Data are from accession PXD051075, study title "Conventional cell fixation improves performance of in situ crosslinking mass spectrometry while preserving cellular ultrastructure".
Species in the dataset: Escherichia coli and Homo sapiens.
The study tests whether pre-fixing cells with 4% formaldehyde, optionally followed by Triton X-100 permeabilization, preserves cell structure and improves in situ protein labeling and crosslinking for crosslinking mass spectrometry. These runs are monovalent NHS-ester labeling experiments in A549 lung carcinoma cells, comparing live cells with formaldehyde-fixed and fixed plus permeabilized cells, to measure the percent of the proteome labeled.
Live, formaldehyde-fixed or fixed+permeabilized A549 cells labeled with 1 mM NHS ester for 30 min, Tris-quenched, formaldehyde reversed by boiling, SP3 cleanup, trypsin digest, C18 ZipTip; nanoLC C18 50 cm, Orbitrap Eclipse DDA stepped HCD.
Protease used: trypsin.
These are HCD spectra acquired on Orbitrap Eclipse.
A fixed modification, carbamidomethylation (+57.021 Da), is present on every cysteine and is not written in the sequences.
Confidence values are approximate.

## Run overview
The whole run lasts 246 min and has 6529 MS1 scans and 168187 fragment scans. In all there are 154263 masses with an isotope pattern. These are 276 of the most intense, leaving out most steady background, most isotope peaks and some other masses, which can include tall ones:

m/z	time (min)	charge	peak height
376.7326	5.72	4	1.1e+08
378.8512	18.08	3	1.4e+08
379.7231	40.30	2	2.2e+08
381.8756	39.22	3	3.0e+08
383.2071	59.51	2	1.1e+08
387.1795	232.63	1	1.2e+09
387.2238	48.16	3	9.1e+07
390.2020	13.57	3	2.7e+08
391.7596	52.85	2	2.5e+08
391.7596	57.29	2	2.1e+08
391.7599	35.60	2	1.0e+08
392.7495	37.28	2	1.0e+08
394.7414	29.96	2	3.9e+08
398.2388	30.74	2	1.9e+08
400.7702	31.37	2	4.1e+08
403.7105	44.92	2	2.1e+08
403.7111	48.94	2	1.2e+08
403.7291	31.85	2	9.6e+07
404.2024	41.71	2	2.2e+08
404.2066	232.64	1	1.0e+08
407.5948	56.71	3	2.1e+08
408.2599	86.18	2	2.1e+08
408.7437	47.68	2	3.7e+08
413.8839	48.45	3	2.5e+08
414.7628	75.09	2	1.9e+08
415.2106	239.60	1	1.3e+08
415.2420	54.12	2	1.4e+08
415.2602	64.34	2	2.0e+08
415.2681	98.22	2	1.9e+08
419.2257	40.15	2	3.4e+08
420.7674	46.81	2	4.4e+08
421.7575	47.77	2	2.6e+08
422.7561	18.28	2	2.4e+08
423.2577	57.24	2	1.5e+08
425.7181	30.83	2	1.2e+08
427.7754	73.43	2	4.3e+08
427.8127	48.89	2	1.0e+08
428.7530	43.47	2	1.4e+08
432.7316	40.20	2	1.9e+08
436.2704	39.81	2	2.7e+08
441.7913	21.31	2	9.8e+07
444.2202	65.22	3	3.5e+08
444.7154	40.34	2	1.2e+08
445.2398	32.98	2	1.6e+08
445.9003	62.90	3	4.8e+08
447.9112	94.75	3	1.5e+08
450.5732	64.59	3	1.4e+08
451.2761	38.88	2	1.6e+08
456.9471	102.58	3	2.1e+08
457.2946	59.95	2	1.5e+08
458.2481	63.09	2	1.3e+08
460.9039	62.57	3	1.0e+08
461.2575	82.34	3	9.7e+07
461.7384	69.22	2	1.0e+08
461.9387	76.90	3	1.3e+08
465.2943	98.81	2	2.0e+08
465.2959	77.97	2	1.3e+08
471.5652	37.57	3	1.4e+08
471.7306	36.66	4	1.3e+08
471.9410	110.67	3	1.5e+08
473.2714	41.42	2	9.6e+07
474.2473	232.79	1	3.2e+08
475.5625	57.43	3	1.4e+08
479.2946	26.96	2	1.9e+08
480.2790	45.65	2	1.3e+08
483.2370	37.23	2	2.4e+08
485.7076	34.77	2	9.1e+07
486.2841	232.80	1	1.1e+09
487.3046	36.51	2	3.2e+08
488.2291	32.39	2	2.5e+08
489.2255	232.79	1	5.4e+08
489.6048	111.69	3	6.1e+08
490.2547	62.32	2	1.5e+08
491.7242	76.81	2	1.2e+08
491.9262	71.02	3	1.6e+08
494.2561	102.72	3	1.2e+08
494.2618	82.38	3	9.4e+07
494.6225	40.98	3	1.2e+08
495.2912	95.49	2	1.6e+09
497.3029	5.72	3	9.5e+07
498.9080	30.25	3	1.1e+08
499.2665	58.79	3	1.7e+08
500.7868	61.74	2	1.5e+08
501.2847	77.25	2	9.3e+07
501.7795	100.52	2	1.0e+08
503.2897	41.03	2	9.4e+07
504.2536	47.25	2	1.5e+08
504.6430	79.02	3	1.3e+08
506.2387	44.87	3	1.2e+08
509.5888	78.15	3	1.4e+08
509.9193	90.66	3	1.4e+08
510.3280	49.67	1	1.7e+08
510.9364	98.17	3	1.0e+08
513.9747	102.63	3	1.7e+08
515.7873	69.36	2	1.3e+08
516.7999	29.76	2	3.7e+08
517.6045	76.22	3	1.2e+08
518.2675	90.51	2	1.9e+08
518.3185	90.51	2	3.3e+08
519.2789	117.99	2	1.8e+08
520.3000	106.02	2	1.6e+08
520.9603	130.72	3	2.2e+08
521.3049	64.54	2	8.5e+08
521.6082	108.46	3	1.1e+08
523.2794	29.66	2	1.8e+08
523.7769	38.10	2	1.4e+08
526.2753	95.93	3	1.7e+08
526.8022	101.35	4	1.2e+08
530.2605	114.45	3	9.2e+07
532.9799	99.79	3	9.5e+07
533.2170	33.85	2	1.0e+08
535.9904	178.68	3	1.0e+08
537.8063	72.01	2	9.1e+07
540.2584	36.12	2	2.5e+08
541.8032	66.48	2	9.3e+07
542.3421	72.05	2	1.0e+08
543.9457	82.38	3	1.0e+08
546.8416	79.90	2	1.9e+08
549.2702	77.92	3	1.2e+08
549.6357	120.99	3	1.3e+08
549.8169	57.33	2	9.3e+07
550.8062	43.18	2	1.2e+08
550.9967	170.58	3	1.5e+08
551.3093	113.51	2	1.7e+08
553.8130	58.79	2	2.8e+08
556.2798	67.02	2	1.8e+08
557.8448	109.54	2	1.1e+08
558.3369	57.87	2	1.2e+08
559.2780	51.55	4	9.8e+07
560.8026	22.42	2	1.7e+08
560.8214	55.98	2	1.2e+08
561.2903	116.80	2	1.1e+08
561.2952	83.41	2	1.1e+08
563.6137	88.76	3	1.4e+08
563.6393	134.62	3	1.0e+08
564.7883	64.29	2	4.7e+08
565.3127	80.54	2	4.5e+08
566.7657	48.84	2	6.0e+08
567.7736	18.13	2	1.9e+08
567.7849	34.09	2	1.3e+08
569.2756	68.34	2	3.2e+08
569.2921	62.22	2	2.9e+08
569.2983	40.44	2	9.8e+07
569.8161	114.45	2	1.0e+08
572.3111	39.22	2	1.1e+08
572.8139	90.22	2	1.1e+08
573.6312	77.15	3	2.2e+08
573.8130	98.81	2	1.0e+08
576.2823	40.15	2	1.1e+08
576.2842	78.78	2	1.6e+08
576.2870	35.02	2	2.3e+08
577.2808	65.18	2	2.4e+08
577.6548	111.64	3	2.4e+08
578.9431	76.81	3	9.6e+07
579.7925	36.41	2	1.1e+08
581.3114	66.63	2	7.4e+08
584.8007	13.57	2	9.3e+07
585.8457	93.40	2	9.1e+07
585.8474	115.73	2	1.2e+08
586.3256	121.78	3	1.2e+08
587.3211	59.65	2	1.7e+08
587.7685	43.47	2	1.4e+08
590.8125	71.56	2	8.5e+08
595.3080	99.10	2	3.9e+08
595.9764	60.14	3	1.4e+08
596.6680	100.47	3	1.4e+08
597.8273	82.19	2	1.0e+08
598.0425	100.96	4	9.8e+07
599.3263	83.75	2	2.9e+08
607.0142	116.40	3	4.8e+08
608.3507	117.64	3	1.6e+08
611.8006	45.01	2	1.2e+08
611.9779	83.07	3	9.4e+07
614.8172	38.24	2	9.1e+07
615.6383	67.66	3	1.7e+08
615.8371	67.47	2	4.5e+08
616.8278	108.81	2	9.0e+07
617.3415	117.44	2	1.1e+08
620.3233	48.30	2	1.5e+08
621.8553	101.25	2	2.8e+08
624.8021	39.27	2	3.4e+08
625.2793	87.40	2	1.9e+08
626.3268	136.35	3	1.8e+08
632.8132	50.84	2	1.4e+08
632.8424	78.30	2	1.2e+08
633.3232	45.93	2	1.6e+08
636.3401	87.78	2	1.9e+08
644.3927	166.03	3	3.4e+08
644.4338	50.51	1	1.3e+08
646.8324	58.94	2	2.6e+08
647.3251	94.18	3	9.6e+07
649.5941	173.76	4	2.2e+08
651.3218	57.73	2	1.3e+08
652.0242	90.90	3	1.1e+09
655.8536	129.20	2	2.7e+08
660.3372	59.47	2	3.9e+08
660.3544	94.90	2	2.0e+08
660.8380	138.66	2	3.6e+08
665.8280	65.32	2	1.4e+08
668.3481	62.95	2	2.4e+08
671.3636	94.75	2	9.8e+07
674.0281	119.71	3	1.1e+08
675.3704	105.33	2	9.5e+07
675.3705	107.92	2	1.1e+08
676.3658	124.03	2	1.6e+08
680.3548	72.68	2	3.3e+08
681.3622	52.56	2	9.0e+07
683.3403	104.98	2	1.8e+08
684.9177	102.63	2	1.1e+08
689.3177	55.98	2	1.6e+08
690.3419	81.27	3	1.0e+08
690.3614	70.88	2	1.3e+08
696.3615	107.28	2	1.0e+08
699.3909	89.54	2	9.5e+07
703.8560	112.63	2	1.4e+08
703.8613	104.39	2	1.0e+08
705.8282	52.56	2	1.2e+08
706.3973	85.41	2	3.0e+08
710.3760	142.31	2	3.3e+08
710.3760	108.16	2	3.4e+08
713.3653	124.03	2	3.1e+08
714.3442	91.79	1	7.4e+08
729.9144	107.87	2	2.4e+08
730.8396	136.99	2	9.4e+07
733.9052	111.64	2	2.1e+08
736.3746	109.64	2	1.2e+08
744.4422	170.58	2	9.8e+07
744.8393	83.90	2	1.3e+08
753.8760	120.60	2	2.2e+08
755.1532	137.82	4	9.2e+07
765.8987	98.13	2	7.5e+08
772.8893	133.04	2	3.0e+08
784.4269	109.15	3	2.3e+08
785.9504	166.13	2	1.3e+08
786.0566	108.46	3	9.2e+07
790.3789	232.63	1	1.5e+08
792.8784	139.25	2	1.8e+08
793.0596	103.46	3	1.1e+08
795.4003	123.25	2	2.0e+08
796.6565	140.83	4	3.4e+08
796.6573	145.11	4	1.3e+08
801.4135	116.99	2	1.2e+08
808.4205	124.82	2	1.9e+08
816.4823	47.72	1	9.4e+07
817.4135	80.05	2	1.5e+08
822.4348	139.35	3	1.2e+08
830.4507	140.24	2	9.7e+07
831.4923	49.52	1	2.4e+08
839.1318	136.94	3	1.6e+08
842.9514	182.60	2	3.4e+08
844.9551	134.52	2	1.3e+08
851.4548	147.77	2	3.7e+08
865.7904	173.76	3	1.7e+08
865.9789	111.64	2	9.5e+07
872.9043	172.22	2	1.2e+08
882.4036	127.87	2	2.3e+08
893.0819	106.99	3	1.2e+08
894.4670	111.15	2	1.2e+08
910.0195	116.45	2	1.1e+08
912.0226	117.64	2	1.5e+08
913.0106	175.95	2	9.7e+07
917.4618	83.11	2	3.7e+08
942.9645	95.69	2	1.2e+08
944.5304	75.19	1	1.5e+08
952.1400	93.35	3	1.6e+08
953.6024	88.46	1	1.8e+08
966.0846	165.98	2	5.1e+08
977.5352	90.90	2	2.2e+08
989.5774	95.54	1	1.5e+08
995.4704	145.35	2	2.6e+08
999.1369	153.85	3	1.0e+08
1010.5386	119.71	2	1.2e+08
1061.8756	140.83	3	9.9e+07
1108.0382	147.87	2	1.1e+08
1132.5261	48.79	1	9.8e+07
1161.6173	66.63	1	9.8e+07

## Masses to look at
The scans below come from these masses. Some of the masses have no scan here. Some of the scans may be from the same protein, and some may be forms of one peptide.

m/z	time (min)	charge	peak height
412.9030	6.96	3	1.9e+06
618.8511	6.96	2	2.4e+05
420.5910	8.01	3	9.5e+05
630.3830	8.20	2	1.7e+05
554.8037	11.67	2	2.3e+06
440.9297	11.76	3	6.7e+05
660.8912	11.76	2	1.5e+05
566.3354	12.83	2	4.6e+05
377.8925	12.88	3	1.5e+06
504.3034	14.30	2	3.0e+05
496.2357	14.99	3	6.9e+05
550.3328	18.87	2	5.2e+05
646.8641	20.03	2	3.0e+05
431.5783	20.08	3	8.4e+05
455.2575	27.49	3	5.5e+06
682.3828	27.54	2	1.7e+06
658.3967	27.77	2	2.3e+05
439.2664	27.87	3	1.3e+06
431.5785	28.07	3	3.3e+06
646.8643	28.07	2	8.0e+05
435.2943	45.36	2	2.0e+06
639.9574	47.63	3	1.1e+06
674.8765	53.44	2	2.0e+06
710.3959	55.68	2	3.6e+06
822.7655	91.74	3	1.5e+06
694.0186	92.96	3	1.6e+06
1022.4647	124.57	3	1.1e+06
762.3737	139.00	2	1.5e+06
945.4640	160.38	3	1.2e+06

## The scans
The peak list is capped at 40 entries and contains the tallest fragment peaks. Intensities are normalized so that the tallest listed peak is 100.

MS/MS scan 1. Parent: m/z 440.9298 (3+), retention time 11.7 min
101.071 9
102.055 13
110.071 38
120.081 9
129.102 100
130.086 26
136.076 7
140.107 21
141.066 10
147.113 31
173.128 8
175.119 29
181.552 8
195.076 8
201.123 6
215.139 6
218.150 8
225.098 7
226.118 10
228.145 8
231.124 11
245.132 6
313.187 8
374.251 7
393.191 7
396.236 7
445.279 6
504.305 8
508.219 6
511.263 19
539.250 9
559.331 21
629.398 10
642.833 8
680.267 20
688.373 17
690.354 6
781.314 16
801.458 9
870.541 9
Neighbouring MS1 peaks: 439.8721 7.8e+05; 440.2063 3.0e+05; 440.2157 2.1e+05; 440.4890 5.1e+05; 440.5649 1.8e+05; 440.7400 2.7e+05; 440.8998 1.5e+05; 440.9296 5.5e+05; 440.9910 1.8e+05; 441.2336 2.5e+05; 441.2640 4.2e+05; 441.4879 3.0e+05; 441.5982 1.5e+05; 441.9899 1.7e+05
Interpreted peaks: Imm-Q 101.07, Imm-H 110.07, y(1)-H2O 129.10, y(1)-NH3 130.09, y(1) 147.11, y(4) 445.28, y(8)++ 504.31, y(5) 629.40, y(7) 870.54
Best hit: ANKHQIK[+56.0262]QAVK
Confidence: 90%
Protein: Large ribosomal subunit protein uL23 (RPL23A, P62750)

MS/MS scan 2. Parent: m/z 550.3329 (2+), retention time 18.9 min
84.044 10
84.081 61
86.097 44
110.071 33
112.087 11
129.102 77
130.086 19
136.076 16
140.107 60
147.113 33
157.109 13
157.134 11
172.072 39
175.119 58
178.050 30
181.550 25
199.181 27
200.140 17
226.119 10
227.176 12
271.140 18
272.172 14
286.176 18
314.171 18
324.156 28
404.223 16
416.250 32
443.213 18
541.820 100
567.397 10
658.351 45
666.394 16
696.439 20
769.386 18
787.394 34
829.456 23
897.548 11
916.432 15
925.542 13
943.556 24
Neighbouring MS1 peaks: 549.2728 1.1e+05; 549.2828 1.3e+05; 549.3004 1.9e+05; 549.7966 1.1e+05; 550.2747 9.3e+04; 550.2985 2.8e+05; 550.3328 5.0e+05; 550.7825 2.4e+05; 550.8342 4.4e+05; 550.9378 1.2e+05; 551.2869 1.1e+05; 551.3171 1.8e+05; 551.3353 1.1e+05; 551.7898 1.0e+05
Interpreted peaks: Imm-E-H2O 84.04, Imm-L/I 86.10, Imm-R-NH3 112.09, y(1)-H2O 157.11, y(1) 175.12, y(3) 404.22, precursor-NH3++ 541.82, b(4) 567.40, b(5) 696.44, a(7) 897.55, b(7) 925.54, y(7) 943.56
Best hit: RIIK[+56.0262]ETQR
Confidence: 85%
Also possible: anything else (prob. 15%)
Protein: Ubiquitin-conjugating enzyme E2 N (UBE2N, P61088) (or a close relative)

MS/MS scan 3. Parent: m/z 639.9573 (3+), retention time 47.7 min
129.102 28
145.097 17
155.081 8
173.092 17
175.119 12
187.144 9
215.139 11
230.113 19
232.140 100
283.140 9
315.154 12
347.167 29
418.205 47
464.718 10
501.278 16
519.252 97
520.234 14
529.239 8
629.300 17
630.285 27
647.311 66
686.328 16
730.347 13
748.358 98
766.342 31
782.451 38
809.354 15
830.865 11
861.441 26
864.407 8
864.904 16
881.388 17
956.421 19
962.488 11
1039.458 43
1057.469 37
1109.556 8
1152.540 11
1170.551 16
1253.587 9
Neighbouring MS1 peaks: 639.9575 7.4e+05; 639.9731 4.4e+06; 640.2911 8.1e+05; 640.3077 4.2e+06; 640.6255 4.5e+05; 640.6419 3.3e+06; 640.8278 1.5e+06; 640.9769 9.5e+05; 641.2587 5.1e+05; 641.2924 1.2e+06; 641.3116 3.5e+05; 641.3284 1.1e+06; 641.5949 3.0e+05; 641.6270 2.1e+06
Interpreted peaks: nothing assigned
Best hit: unidentified
Part of the spectrum fits: ATQQQHDFTLTQTADGR/3 at m/z 639.97, with b(2) 173.09, y(1) 175.12, y(2) 232.14, y(3) 347.17, y(4) 418.21, y(5) 519.25, y(6) 647.31, y(7) 748.36, b(7) 809.35, y(8) 861.44, b(8) 956.42, y(9) 962.49, b(9) 1057.47, y(10) 1109.56, b(10) 1170.55

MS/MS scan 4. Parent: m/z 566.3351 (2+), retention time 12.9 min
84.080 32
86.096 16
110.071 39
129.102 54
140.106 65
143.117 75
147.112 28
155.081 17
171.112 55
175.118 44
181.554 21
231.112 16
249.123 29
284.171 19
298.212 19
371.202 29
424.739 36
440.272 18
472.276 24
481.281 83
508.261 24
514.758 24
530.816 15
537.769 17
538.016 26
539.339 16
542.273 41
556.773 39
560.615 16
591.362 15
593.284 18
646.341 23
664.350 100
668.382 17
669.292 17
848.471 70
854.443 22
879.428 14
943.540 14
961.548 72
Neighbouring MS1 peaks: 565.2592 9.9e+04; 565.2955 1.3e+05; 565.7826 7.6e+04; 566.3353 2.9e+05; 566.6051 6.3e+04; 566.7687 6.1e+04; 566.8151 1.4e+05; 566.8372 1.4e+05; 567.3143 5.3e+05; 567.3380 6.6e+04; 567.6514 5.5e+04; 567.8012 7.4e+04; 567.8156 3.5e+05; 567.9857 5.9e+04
Interpreted peaks: Imm-K-NH3 84.08, Imm-L/I 86.10, Imm-H 110.07, y(1)-H2O 129.10, a(2) 143.12, y(1) 147.11, b(2) 171.11, y(2) 284.17, int LK[+56.0262] 298.21, y(3) 371.20, y(7)++ 424.74, y(8)-H2O++ 472.28, y(8)++ 481.28, y(4) 508.26, y(9)++ 530.82, y(6)-H2O 646.34, y(6) 664.35, y(7) 848.47, y(8)-H2O 943.54, y(8) 961.55
Best hit: AVLK[+56.0262]GVHSHK
Confidence: 90%
Protein: Large ribosomal subunit protein uL23 (RPL23A, P62750)

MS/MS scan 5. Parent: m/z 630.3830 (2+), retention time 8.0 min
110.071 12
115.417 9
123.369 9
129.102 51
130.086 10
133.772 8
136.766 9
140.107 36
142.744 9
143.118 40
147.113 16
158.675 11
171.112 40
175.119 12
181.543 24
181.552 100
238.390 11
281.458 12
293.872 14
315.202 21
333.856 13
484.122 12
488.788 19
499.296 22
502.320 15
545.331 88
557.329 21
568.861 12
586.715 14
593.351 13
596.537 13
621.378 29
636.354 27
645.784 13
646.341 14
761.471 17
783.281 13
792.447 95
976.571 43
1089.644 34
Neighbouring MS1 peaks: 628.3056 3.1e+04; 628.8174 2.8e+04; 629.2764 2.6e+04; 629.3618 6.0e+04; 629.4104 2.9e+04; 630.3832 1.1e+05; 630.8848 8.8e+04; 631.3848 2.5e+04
Against scan 4, this peptide measures about 128.10 Da heavier. The peaks in common include scan 4's b(2) and y(1). Shifted by that mass, divided by the ion's charge: that scan's y(3) to 499.30 (y(4) here), y(4) to 636.35 (y(5) here), y(6) to 792.45 (y(7) here), y(7) to 976.57 (y(8) here), y(7)++ to 488.79 (y(8)++ here).
Interpreted peaks: Imm-H 110.07, y(1)-H2O 129.10, y(1)-NH3 130.09, a(2) 143.12, y(1) 147.11, b(2) 171.11, y(8)++ 488.79, y(4) 499.30, y(9)++ 545.33, b(10)++ 557.33, precursor-H2O++ 621.38, y(5) 636.35, b(7) 761.47, y(7) 792.45, y(8) 976.57, y(9) 1089.64
Best hit: AVLK[+56.0262]GVHSHKK
Confidence: 90%
Protein: Large ribosomal subunit protein uL23 (RPL23A, P62750)

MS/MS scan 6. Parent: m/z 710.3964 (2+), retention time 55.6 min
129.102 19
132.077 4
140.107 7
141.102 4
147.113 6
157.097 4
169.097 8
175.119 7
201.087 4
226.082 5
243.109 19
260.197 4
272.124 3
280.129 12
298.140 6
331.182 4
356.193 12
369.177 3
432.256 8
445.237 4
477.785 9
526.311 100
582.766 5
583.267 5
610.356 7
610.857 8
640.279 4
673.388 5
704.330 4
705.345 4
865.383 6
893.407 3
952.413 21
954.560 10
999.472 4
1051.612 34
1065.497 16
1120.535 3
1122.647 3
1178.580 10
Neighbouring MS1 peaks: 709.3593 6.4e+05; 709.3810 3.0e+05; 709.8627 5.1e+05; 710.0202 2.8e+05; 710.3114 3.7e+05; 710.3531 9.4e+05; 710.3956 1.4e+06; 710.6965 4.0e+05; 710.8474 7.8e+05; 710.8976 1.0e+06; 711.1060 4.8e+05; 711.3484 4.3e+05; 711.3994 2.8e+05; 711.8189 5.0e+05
Interpreted peaks: y(1)-H2O 129.10, int AP-CO 141.10, y(1) 147.11, int AP 169.10, b(2) 201.09, int AEA 272.12, b(3)-H2O 280.13, b(3) 298.14, b(4) 369.18, y(8)++ 477.79, y(9)++ 526.31, y(11)++ 610.36, y(11)++ iso1 610.86, y(6) 673.39, y(8) 954.56, y(9) 1051.61, y(10) 1122.65
Best hit: EAPAPPK[+56.0262]AEAK[+56.0262]AK
Confidence: 85%
Also possible: anything else (prob. 15%)
Protein: Large ribosomal subunit protein uL23 (RPL23A, P62750)

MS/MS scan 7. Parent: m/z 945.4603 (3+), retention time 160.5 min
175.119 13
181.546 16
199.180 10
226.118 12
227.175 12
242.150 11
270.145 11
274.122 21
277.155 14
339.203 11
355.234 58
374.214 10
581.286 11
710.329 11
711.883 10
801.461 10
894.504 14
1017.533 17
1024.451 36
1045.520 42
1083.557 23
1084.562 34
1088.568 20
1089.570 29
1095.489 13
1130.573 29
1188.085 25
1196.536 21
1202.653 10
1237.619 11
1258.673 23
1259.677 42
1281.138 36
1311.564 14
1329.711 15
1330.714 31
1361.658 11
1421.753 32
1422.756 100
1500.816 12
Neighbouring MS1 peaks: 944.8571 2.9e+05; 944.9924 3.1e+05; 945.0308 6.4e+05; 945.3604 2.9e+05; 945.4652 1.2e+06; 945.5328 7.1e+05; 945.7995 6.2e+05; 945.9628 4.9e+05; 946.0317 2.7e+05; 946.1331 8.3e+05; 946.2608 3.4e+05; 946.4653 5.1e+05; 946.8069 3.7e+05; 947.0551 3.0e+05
Interpreted peaks: y(1) 175.12, b(2) 274.12, int GIPA 339.20, y(5) 581.29, y(6) 710.33, y(9) 1024.45, y(19)++ 1045.52, y(10) 1095.49, y(21)++ 1130.57, y(22)++ 1188.09, y(11) 1196.54, y(23)++ 1237.62, y(24)++ 1281.14, y(12) 1311.56
Best hit: ICSVDGIPARLDILDTAGQEEFGAMR
Confidence: 90%
Protein: Ras-related protein R-Ras (RRAS, P10301)
Another precursor seems to contribute: LYIGLAGLATDVQTVAQR/2 at m/z 945.03, with b(2) 277.16, y(3) 374.21, y(7) 801.46, y(9) 1017.53, y(10) 1088.57, y(12) 1258.67, y(13) 1329.71

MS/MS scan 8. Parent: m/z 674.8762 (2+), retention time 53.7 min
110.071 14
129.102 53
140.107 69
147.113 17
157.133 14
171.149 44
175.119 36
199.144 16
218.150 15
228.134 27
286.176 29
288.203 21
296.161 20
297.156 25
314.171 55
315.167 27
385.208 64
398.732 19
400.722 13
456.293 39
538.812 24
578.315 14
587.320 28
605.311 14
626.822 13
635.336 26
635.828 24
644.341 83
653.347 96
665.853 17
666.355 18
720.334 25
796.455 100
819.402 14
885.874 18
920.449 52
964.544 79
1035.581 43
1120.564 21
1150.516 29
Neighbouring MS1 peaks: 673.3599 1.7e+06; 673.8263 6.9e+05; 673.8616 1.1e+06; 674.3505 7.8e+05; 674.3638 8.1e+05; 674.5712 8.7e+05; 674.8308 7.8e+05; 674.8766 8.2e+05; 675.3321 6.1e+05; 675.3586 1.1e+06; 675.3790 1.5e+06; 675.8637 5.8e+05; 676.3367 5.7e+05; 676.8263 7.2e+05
Interpreted peaks: y(1)-H2O 129.10, y(1) 147.11, a(1) 157.13, y(2) 218.15, a(2) 286.18, b(2)-H2O 296.16, b(2) 314.17, b(3) 385.21, y(7)++ 398.73, y(7) 796.46, y(9) 964.54, y(10) 1035.58
Best hit: K[+56.0262]EAPAPPK[+56.0262]AEAK
Confidence: 40%
Also possible: anything else (prob. 60%)
Protein: Large ribosomal subunit protein uL23 (RPL23A, P62750), if the peptide is right

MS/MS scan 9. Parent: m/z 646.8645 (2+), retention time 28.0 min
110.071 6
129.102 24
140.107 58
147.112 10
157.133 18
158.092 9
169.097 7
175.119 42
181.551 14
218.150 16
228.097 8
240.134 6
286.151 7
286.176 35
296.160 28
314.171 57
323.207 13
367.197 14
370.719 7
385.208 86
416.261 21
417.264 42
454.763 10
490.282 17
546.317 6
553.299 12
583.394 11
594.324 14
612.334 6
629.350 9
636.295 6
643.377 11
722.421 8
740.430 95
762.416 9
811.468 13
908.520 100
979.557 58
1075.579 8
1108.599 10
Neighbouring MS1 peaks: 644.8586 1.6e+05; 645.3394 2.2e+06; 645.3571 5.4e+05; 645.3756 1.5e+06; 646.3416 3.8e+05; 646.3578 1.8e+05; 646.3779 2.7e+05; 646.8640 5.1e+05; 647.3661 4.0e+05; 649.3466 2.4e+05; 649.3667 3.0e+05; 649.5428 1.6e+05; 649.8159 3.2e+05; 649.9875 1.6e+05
Interpreted peaks: y(1)-H2O 129.10, y(1) 147.11, a(1) 157.13, int AP 169.10, y(2) 218.15, int APA 240.13, a(2) 286.18, b(2)-H2O 296.16, b(2) 314.17, int PPK 323.21, b(3)-H2O 367.20, y(7)++ 370.72, b(3) 385.21, y(9)++ 454.76, y(10)++ 490.28, b(5) 553.30, int PPKAEA 594.32, y(6) 643.38, y(7)-H2O 722.42, y(7) 740.43, y(8) 811.47, y(9) 908.52, y(10) 979.56, b(10) 1075.58, y(11) 1108.60
Best hit: K[+56.0262]EAPAPPKAEAK
Confidence: 85%
Also possible: [+56.0262]-KEAPAPPKAEAK (prob. 5%)
Protein: Large ribosomal subunit protein uL23 (RPL23A, P62750)

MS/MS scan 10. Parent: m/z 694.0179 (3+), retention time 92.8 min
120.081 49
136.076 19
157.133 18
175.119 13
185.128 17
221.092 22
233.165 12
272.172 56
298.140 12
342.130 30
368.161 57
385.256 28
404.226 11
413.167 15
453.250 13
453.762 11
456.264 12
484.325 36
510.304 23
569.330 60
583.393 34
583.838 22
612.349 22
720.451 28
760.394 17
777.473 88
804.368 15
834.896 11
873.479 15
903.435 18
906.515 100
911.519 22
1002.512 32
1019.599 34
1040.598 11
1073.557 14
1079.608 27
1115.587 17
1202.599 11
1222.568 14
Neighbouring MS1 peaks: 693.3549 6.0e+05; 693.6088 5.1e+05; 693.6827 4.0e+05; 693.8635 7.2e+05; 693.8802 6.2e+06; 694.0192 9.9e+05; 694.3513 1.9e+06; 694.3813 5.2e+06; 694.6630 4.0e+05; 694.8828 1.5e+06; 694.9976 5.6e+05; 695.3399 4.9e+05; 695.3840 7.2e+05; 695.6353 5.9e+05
Interpreted peaks: Imm-F 120.08, Imm-Y 136.08, y(1) 175.12, int YG 221.09, y(2) 272.17, int YGF 368.16, y(3) 385.26, y(8)++ 453.76, y(4) 484.33, y(9)++ 510.30, y(5) 583.39, y(10)++ 583.84, y(11)++ 612.35, y(6) 720.45, y(7) 777.47, y(8) 906.52, y(9) 1019.60
Best hit: FETCRYGFIEGHVVIPR
Confidence: 99%
Protein: CD44 antigen (CD44, P16070)

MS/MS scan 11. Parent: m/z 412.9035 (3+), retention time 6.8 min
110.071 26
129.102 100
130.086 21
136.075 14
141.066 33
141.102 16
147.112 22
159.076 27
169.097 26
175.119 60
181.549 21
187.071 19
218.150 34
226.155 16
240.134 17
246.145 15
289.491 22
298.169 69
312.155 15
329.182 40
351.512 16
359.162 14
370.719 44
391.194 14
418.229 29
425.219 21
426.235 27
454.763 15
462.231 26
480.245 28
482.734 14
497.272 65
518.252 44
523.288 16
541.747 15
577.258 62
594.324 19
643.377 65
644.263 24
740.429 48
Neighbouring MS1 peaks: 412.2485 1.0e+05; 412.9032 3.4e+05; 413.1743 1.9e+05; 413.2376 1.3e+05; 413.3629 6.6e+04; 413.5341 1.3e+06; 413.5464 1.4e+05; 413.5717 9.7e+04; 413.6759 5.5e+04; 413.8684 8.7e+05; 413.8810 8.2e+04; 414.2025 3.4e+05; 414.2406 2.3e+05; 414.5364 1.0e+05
Relative to scan 9, this peptide measures about 56.03 Da lighter. The peaks in common include scan 9's y(1), y(2), y(6), y(7), y(7)++ and y(9)++. Shifted by that mass: that scan's b(3) to 329.18, b(5) to 497.27.
Interpreted peaks: y(1)-H2O 129.10, y(1)-NH3 130.09, int AP-CO 141.10, y(1) 147.11, int AP 169.10, y(2) 218.15, int PK 226.16, b(2)-H2O 240.13, b(3)-NH3 312.16, b(3) 329.18, y(7)++ 370.72, y(4) 418.23, b(4) 426.24, y(9)++ 454.76, b(5)-NH3 480.25, b(5) 497.27, int PPKAE 523.29, b(6) 594.32, y(6) 643.38, y(7) 740.43
Best hit: KEAPAPPKAEAK
Confidence: 99%
Protein: Large ribosomal subunit protein uL23 (RPL23A, P62750)

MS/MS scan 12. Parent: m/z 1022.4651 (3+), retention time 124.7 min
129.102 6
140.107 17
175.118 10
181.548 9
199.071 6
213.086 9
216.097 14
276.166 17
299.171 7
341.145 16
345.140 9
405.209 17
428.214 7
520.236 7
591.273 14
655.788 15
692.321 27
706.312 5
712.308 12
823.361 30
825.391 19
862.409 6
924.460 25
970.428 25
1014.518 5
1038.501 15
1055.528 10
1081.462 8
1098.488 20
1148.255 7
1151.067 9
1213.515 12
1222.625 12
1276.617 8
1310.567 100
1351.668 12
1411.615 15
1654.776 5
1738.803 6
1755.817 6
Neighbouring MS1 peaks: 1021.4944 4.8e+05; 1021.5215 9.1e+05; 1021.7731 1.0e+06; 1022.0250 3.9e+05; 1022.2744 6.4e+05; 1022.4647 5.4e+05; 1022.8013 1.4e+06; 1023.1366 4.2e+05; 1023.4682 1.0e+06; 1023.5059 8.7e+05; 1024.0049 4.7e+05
Interpreted peaks: y(1) 175.12, b(2)-NH3 199.07, int PD 213.09, b(2) 216.10, y(2) 276.17, int NK[+56.0262] 299.17, int PDQ 341.15, b(3) 345.14, y(3) 405.21, int NK[+56.0262]E 428.21, y(4) 520.24, y(5) 591.27, y(11)++ 655.79, y(6) 692.32, y(12)++ 706.31, b(6) 712.31, y(7) 823.36, b(7) 825.39, b(8) 924.46, y(8) 970.43, b(9) 1038.50, y(9)-NH3 1081.46, y(9) 1098.49, y(10) 1213.52, b(10) 1222.63, y(11) 1310.57, b(11) 1351.67, y(12) 1411.62, b(14) 1654.78, b(15)-NH3 1738.80, b(15) 1755.82
Best hit: SQEMVHLVNK[+56.0262]ESSETPDQFMTADETR
Confidence: 90%
Protein: CD44 antigen (CD44, P16070)

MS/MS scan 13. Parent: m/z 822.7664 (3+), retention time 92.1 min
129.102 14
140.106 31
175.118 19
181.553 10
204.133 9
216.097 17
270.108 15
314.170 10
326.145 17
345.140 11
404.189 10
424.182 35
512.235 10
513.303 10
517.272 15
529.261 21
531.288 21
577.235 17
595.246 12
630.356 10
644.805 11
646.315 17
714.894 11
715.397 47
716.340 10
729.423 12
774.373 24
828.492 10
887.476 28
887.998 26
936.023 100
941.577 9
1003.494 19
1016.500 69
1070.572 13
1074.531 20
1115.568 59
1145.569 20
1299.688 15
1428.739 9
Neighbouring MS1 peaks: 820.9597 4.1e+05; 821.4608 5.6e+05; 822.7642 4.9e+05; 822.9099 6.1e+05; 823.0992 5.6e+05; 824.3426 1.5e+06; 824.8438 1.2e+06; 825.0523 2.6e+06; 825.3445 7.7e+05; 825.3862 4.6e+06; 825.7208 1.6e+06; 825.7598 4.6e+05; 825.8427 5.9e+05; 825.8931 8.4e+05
Interpreted peaks: y(1)-H2O 129.10, y(2) 204.13, int PGD 270.11, b(5) 326.15, int PGPGD 424.18, int PPSET 512.24, y(7) 531.29, b(8)-H2O 577.24, b(8) 595.25, y(8) 630.36, y(9) 729.42, y(10) 828.49, y(19)++ 936.02, y(11) 941.58, b(22)-NH3++ 1016.50, y(22)++ 1070.57
Best hit: GGGPGPGDPPPSETHK[+56.0262]LVVVGGGGVGK as its M+1 isotope
Confidence: 40%
Also possible: anything else (prob. 60%)
Protein: Ras-related protein R-Ras (RRAS, P10301), if the peptide is right

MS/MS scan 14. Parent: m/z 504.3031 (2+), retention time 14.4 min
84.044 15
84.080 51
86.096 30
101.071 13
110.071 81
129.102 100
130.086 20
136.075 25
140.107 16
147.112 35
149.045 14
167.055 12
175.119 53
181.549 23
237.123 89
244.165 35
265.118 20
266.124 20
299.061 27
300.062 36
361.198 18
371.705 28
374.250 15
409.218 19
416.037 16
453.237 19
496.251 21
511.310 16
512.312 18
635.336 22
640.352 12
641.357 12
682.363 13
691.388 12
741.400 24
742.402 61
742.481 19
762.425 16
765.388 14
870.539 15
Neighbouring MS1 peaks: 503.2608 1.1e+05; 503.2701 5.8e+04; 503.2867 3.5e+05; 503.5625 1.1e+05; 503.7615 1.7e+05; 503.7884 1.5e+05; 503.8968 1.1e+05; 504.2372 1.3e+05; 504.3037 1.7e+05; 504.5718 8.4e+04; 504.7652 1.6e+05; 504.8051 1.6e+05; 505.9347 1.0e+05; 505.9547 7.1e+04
Interpreted peaks: Imm-Q-NH3 84.04, Imm-K-NH3 84.08, Imm-L/I 86.10, Imm-Q 101.07, Imm-H 110.07, y(1)-H2O 129.10, y(1)-NH3 130.09, y(1) 147.11, b(2) 266.12, b(3)-H2O 361.20, b(5) 691.39, y(6) 742.48, b(6) 762.43, y(7) 870.54
Best hit: HQIK[+56.0262]QAVK
Confidence: 90%
Protein: Large ribosomal subunit protein uL23 (RPL23A, P62750)

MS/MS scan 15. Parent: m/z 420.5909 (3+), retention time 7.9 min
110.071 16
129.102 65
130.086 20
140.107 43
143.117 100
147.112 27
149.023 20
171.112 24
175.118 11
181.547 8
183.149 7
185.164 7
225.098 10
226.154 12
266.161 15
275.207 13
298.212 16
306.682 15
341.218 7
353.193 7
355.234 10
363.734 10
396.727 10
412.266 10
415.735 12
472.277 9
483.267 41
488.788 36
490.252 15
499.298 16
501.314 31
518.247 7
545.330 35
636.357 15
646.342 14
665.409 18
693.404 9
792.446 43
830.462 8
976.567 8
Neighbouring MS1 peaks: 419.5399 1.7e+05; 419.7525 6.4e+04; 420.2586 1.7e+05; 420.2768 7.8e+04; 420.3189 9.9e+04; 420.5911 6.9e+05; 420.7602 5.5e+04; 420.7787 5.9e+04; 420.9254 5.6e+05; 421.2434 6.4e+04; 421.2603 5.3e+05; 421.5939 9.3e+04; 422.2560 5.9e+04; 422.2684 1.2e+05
Same neutral mass as scan 5, in a different charge state and at about the same time. The peaks in common include that scan's b(2), y(1), y(4), y(5), y(7), y(8), y(8)++ and y(9)++.
Interpreted peaks: Imm-H 110.07, y(1)-H2O 129.10, y(1)-NH3 130.09, a(2) 143.12, y(1) 147.11, b(2) 171.11, int HS 225.10, int HK 266.16, y(2) 275.21, int LK[+56.0262] 298.21, int K[+56.0262]GV 341.22, int SHK 353.19, int LK[+56.0262]G 355.23, y(7)++ 396.73, y(3) 412.27, y(8)++ 488.79, int HSHK 490.25, y(4) 499.30, y(9)++ 545.33, y(5) 636.36, y(7) 792.45, y(8) 976.57
Best hit: AVLK[+56.0262]GVHSHKK
Confidence: 90%
Protein: Large ribosomal subunit protein uL23 (RPL23A, P62750)

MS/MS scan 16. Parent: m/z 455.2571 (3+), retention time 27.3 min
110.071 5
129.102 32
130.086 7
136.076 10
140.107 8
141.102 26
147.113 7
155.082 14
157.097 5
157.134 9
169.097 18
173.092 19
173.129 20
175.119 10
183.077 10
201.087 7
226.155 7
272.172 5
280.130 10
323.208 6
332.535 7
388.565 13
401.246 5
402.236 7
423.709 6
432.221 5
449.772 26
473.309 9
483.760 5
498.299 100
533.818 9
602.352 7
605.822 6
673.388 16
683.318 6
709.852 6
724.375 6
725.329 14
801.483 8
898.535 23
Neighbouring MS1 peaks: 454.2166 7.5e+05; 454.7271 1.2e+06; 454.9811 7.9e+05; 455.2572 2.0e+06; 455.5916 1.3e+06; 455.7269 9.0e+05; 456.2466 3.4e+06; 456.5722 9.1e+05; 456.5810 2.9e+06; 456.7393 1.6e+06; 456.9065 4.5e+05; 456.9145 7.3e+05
Compared with scan 6, this peptide measures about 56.03 Da lighter. Recurring here: scan 6's b(2), y(1) and y(6). Shifted by that mass, divided by the ion's charge: that scan's y(8) to 898.54, y(8)++ to 449.77, y(9)++ to 498.30.
Interpreted peaks: y(1)-H2O 129.10, y(1)-NH3 130.09, int AP-CO 141.10, y(1) 147.11, int AP 169.10, a(2) 173.09, b(2)-H2O 183.08, b(2) 201.09, int PK 226.16, b(3)-H2O 280.13, int PPK 323.21, y(11)+++ 388.57, y(7)++ 401.25, y(8)++ 449.77, y(4) 473.31, y(9)++ 498.30, y(10)++ 533.82, y(5) 602.35, y(6) 673.39, y(7) 801.48, y(8) 898.54
Best hit: EAPAPPKAEAK[+56.0262]AK
Confidence: 85%
Also possible: anything else (prob. 15%)
Protein: Large ribosomal subunit protein uL23 (RPL23A, P62750)

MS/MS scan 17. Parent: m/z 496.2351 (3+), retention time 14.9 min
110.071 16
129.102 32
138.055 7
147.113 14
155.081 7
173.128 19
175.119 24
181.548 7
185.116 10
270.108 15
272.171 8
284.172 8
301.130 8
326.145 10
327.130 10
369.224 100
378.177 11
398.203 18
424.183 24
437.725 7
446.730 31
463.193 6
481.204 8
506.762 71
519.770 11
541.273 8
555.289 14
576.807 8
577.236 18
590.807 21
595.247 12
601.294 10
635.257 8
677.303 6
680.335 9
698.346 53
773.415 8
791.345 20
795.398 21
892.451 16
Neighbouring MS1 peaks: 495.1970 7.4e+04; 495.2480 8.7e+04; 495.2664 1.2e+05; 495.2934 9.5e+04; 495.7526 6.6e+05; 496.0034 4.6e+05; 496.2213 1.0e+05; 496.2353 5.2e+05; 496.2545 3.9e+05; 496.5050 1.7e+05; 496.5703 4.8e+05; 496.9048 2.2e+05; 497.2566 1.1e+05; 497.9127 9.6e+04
Interpreted peaks: Imm-H 110.07, y(1)-H2O 129.10, y(1) 147.11, int PGD 270.11, y(2) 284.17, b(5) 326.15, int GPGD 327.13, y(7)++ 398.20, int PGPGD 424.18, y(8)-H2O++ 437.73, y(8)++ 446.73, b(8)-H2O 577.24, b(8) 595.25, y(5) 601.29, y(6)-H2O 680.34, y(6) 698.35, y(7) 795.40, y(8) 892.45
Best hit: GGGPGPGDPPPSETHK
Confidence: 90%
Protein: Ras-related protein R-Ras (RRAS, P10301)

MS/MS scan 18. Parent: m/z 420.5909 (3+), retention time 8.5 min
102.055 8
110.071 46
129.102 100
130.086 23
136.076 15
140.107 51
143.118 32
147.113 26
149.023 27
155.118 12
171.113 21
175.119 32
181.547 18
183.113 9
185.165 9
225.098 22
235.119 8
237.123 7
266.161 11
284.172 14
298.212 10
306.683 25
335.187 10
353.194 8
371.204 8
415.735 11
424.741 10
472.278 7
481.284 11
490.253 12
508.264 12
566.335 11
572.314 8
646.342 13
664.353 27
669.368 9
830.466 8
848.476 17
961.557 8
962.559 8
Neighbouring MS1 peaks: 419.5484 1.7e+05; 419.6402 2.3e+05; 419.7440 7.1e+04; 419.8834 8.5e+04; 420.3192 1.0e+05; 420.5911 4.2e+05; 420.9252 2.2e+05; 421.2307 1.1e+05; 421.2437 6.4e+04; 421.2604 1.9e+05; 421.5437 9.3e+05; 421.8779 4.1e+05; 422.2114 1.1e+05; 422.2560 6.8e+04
Against scan 4, the neutral mass is about 128.10 Da heavier. Shared peaks include that scan's y(2), y(3), y(4), y(6), y(7), y(7)++, y(8) and y(8)++.
Interpreted peaks: Imm-H 110.07, y(1)-H2O 129.10, y(1)-NH3 130.09, y(1) 147.11, b(2)-NH3 183.11, y(2)-H2O 266.16, y(2) 284.17, y(3)-H2O 353.19, y(3) 371.20, y(7)-H2O++ 415.74, y(7)++ 424.74, y(8)-H2O++ 472.28, y(8)++ 481.28, y(4)-H2O 490.25, y(4) 508.26, y(10)++ 566.34, y(6)-H2O 646.34, y(6) 664.35, y(7)-H2O 830.47, y(7) 848.48, y(8) 961.56, y(8) iso1 962.56
Best hit: KAVLK[+56.0262]GVHSHK
Confidence: 90%
Protein: Large ribosomal subunit protein uL23 (RPL23A, P62750)

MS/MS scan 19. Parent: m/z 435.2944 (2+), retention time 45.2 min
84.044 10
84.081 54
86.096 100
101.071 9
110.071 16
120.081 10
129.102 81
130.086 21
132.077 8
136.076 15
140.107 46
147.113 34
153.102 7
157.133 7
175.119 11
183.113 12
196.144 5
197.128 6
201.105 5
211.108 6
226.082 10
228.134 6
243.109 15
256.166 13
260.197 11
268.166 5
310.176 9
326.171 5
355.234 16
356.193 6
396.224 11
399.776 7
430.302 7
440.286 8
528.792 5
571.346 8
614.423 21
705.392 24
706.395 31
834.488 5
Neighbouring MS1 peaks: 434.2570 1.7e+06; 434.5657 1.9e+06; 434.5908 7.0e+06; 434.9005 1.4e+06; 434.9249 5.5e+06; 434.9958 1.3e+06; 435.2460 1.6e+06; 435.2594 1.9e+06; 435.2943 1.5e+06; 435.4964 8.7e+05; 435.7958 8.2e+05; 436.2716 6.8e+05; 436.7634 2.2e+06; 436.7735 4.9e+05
Interpreted peaks: Imm-K-NH3 84.08, Imm-L/I 86.10, y(1)-H2O 129.10, y(1)-NH3 130.09, y(1) 147.11, b(2) 256.17, y(2) 260.20, int K[+56.0262]AV 355.23, y(6)++ 399.78, y(4) 430.30, b(3) 440.29, y(5) 614.42
Best hit: AK[+56.0262]K[+56.0262]AVLK
Confidence: 90%
Protein: Large ribosomal subunit protein uL23 (RPL23A, P62750) (or a close relative)

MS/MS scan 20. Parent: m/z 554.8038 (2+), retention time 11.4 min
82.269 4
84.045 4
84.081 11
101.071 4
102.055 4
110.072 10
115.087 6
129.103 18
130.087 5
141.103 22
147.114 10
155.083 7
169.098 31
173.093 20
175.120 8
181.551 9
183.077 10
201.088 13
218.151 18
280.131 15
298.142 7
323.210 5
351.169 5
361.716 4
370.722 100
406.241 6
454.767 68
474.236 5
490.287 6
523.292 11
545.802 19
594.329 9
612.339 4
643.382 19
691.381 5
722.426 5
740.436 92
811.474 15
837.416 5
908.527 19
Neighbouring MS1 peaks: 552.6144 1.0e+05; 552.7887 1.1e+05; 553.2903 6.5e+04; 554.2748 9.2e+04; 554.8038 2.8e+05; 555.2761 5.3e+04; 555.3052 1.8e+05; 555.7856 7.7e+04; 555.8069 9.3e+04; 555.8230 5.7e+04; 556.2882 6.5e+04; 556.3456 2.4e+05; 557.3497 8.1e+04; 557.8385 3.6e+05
Relative to scan 11, this peptide measures about 128.10 Da lighter. The peaks in common include that scan's y(1), y(2), y(6), y(7), y(7)++ and y(9)++. Shifted by that mass: that scan's b(3) to 201.09 (b(2) here), b(4) to 298.14 (b(3) here).
Interpreted peaks: Imm-E-H2O 84.05, Imm-K-NH3 84.08, a(1) 102.06, y(1)-H2O 129.10, y(1)-NH3 130.09, int AP-CO 141.10, y(1) 147.11, int AP 169.10, a(2) 173.09, b(2)-H2O 183.08, b(2) 201.09, y(2) 218.15, b(3)-H2O 280.13, b(3) 298.14, int PPK 323.21, b(4)-H2O 351.17, y(7)-H2O++ 361.72, y(7)++ 370.72, y(8)++ 406.24, y(9)++ 454.77, y(10)++ 490.29, int PPKAE 523.29, precursor-H2O++ 545.80, int PPKAEA 594.33, y(6) 643.38, b(7) 691.38, y(7)-H2O 722.43, y(7) 740.44, y(8) 811.47, y(9) 908.53
Best hit: EAPAPPKAEAK
Confidence: 99%
Protein: Large ribosomal subunit protein uL23 (RPL23A, P62750)

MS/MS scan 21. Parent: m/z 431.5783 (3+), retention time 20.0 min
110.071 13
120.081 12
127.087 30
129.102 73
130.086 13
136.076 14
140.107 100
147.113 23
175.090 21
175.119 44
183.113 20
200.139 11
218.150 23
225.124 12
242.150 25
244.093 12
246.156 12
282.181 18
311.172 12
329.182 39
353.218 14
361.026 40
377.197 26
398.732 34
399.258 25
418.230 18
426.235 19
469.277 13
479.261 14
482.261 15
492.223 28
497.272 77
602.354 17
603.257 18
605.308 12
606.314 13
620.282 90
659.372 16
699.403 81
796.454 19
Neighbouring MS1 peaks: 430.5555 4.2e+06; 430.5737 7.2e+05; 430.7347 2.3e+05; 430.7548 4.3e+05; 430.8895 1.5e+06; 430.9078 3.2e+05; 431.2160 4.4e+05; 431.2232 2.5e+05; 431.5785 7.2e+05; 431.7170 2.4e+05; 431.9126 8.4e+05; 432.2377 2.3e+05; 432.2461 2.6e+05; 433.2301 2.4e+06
Relative to scan 11, the neutral mass is about 56.02 Da heavier. Recurring here: that scan's b(3), b(4), b(5), y(1), y(2) and y(4). Shifted by that mass, divided by the ion's charge: that scan's y(6) to 699.40, y(7) to 796.45, y(7)++ to 398.73.
Interpreted peaks: y(1)-H2O 129.10, y(1)-NH3 130.09, y(1) 147.11, y(2)-H2O 200.14, y(2) 218.15, b(3)-H2O 311.17, b(3) 329.18, int PK[+56.0262]A 353.22, y(7)++ 398.73, y(4) 418.23, b(4) 426.24, a(5) 469.28, b(5)-H2O 479.26, int PK[+56.0262]AE 482.26, b(5) 497.27, y(5) 602.35, y(6) 699.40, y(7) 796.45
Best hit: KEAPAPPK[+56.0262]AEAK
Confidence: 90%
Protein: Large ribosomal subunit protein uL23 (RPL23A, P62750)

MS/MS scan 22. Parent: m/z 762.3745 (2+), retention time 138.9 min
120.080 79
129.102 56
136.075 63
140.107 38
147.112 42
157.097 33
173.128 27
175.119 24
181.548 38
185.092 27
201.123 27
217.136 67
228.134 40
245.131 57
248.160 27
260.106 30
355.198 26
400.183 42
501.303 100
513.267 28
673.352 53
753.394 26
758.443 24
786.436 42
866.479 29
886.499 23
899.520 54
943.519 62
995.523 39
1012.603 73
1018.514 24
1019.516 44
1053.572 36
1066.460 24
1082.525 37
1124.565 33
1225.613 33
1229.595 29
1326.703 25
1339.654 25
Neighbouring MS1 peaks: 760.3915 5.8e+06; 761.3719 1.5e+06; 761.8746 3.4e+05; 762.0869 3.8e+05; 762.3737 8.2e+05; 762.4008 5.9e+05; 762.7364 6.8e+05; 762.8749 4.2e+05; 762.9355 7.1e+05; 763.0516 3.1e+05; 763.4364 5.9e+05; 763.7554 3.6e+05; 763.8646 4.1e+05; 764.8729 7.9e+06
Interpreted peaks: Imm-F 120.08, y(1)-H2O 129.10, y(1) 147.11, a(2) 157.10, b(2) 185.09, y(2) 248.16, b(4) 400.18, y(6) 753.39, y(7) 866.48, y(8) 995.52, y(9) 1124.57, y(10) 1225.61, y(11) 1339.65
Best hit: SPNTEEIFNMLTK
Confidence: 99%
Protein: Transcription elongation factor SPT6 (SUPT6H, Q7KZ85)
Another precursor seems to contribute: GDINILLIGDPSVAK/2 at m/z 762.93, with y(5) 501.30, b(5) 513.27, y(7) 673.35, y(8) 786.44, y(9) 899.52, y(10) 1012.60

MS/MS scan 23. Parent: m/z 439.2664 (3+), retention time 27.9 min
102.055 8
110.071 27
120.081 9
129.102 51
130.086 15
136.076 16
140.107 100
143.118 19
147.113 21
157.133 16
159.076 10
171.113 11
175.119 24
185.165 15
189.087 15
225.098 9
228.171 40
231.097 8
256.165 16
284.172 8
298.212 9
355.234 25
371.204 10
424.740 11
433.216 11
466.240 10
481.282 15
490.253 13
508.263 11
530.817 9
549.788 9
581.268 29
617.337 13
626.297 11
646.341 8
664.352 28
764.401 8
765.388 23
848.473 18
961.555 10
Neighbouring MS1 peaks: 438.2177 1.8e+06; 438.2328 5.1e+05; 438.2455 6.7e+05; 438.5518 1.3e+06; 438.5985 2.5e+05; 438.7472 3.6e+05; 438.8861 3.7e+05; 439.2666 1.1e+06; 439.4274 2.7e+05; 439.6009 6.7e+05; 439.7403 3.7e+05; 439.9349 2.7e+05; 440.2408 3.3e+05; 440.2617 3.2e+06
Against scan 18, this peptide measures about 56.03 Da heavier. Recurring here: that scan's y(2), y(3), y(4), y(6), y(7), y(7)++, y(8) and y(8)++.
Interpreted peaks: Imm-H 110.07, y(1)-H2O 129.10, y(1)-NH3 130.09, int AV-CO 143.12, y(1) 147.11, a(1) 157.13, int AV 171.11, int HS 225.10, a(2) 228.17, b(2) 256.17, y(2) 284.17, int LK[+56.0262] 298.21, b(3) 355.23, y(3) 371.20, y(7)++ 424.74, y(8)++ 481.28, y(4)-H2O 490.25, y(4) 508.26, y(9)++ 530.82, y(6)-H2O 646.34, y(6) 664.35, y(7) 848.47, y(8) 961.56
Best hit: K[+56.0262]AVLK[+56.0262]GVHSHK
Confidence: 85%
Also possible: anything else (prob. 15%)
Protein: Large ribosomal subunit protein uL23 (RPL23A, P62750)

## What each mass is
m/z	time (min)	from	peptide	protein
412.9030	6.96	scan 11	KEAPAPPKAEAK	RPL23A
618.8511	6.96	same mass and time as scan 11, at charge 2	KEAPAPPKAEAK	RPL23A
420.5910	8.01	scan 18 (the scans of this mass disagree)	KAVLK[+56.0262]GVHSHK	RPL23A
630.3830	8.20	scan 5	AVLK[+56.0262]GVHSHKK	RPL23A
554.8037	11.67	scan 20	EAPAPPKAEAK	RPL23A
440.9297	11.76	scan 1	ANKHQIK[+56.0262]QAVK	RPL23A
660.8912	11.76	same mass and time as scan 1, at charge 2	ANKHQIK[+56.0262]QAVK	RPL23A
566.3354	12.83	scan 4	AVLK[+56.0262]GVHSHK	RPL23A
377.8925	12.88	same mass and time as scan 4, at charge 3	AVLK[+56.0262]GVHSHK	RPL23A
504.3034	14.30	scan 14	HQIK[+56.0262]QAVK	RPL23A
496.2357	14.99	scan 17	GGGPGPGDPPPSETHK	RRAS
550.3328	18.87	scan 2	RIIK[+56.0262]ETQR	UBE2N (or a close relative)
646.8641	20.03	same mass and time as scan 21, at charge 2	KEAPAPPK[+56.0262]AEAK	RPL23A
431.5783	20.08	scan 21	KEAPAPPK[+56.0262]AEAK	RPL23A
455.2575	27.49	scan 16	EAPAPPKAEAK[+56.0262]AK	RPL23A
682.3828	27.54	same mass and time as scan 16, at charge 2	EAPAPPKAEAK[+56.0262]AK	RPL23A
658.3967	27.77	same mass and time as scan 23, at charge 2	K[+56.0262]AVLK[+56.0262]GVHSHK	RPL23A
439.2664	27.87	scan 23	K[+56.0262]AVLK[+56.0262]GVHSHK	RPL23A
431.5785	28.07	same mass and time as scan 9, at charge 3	K[+56.0262]EAPAPPKAEAK (site uncertain)	RPL23A
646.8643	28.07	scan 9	K[+56.0262]EAPAPPKAEAK (site uncertain)	RPL23A
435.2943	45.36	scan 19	AK[+56.0262]K[+56.0262]AVLK	RPL23A (or a close relative)
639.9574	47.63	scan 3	unassigned	-
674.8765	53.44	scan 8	K[+56.0262]EAPAPPK[+56.0262]AEAK (only a guess)	RPL23A, if the peptide is right
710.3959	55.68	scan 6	EAPAPPK[+56.0262]AEAK[+56.0262]AK	RPL23A
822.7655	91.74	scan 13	GGGPGPGDPPPSETHK[+56.0262]LVVVGGGGVGK as its M+1 isotope (only a guess)	RRAS, if the peptide is right
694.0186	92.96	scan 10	FETCRYGFIEGHVVIPR	CD44
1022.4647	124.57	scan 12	SQEMVHLVNK[+56.0262]ESSETPDQFMTADETR	CD44
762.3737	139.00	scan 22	SPNTEEIFNMLTK	SUPT6H
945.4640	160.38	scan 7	ICSVDGIPARLDILDTAGQEEFGAMR	RRAS

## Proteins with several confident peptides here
- Scans 1, 4, 5, 6, 9, 11, 14, 15, 16, 18, 19, 20, 21 and 23: 9 peptides of Large ribosomal subunit protein uL23 (RPL23A, P62750). These scans cover residues 7-20, 24-37 and 104-114 of its 156 residues. 1 of the peptides could also come from a close relative. Scan 8 may belong here too.
- Scans 7 and 17: 2 peptides of Ras-related protein R-Ras (RRAS, P10301). These scans cover residues 16-31 and 69-94 of its 218 residues. Scan 13 may belong here too.
- Scans 10 and 12: 2 peptides of CD44 antigen (CD44, P16070). These scans cover residues 74-90 and 706-731 of its 742 residues.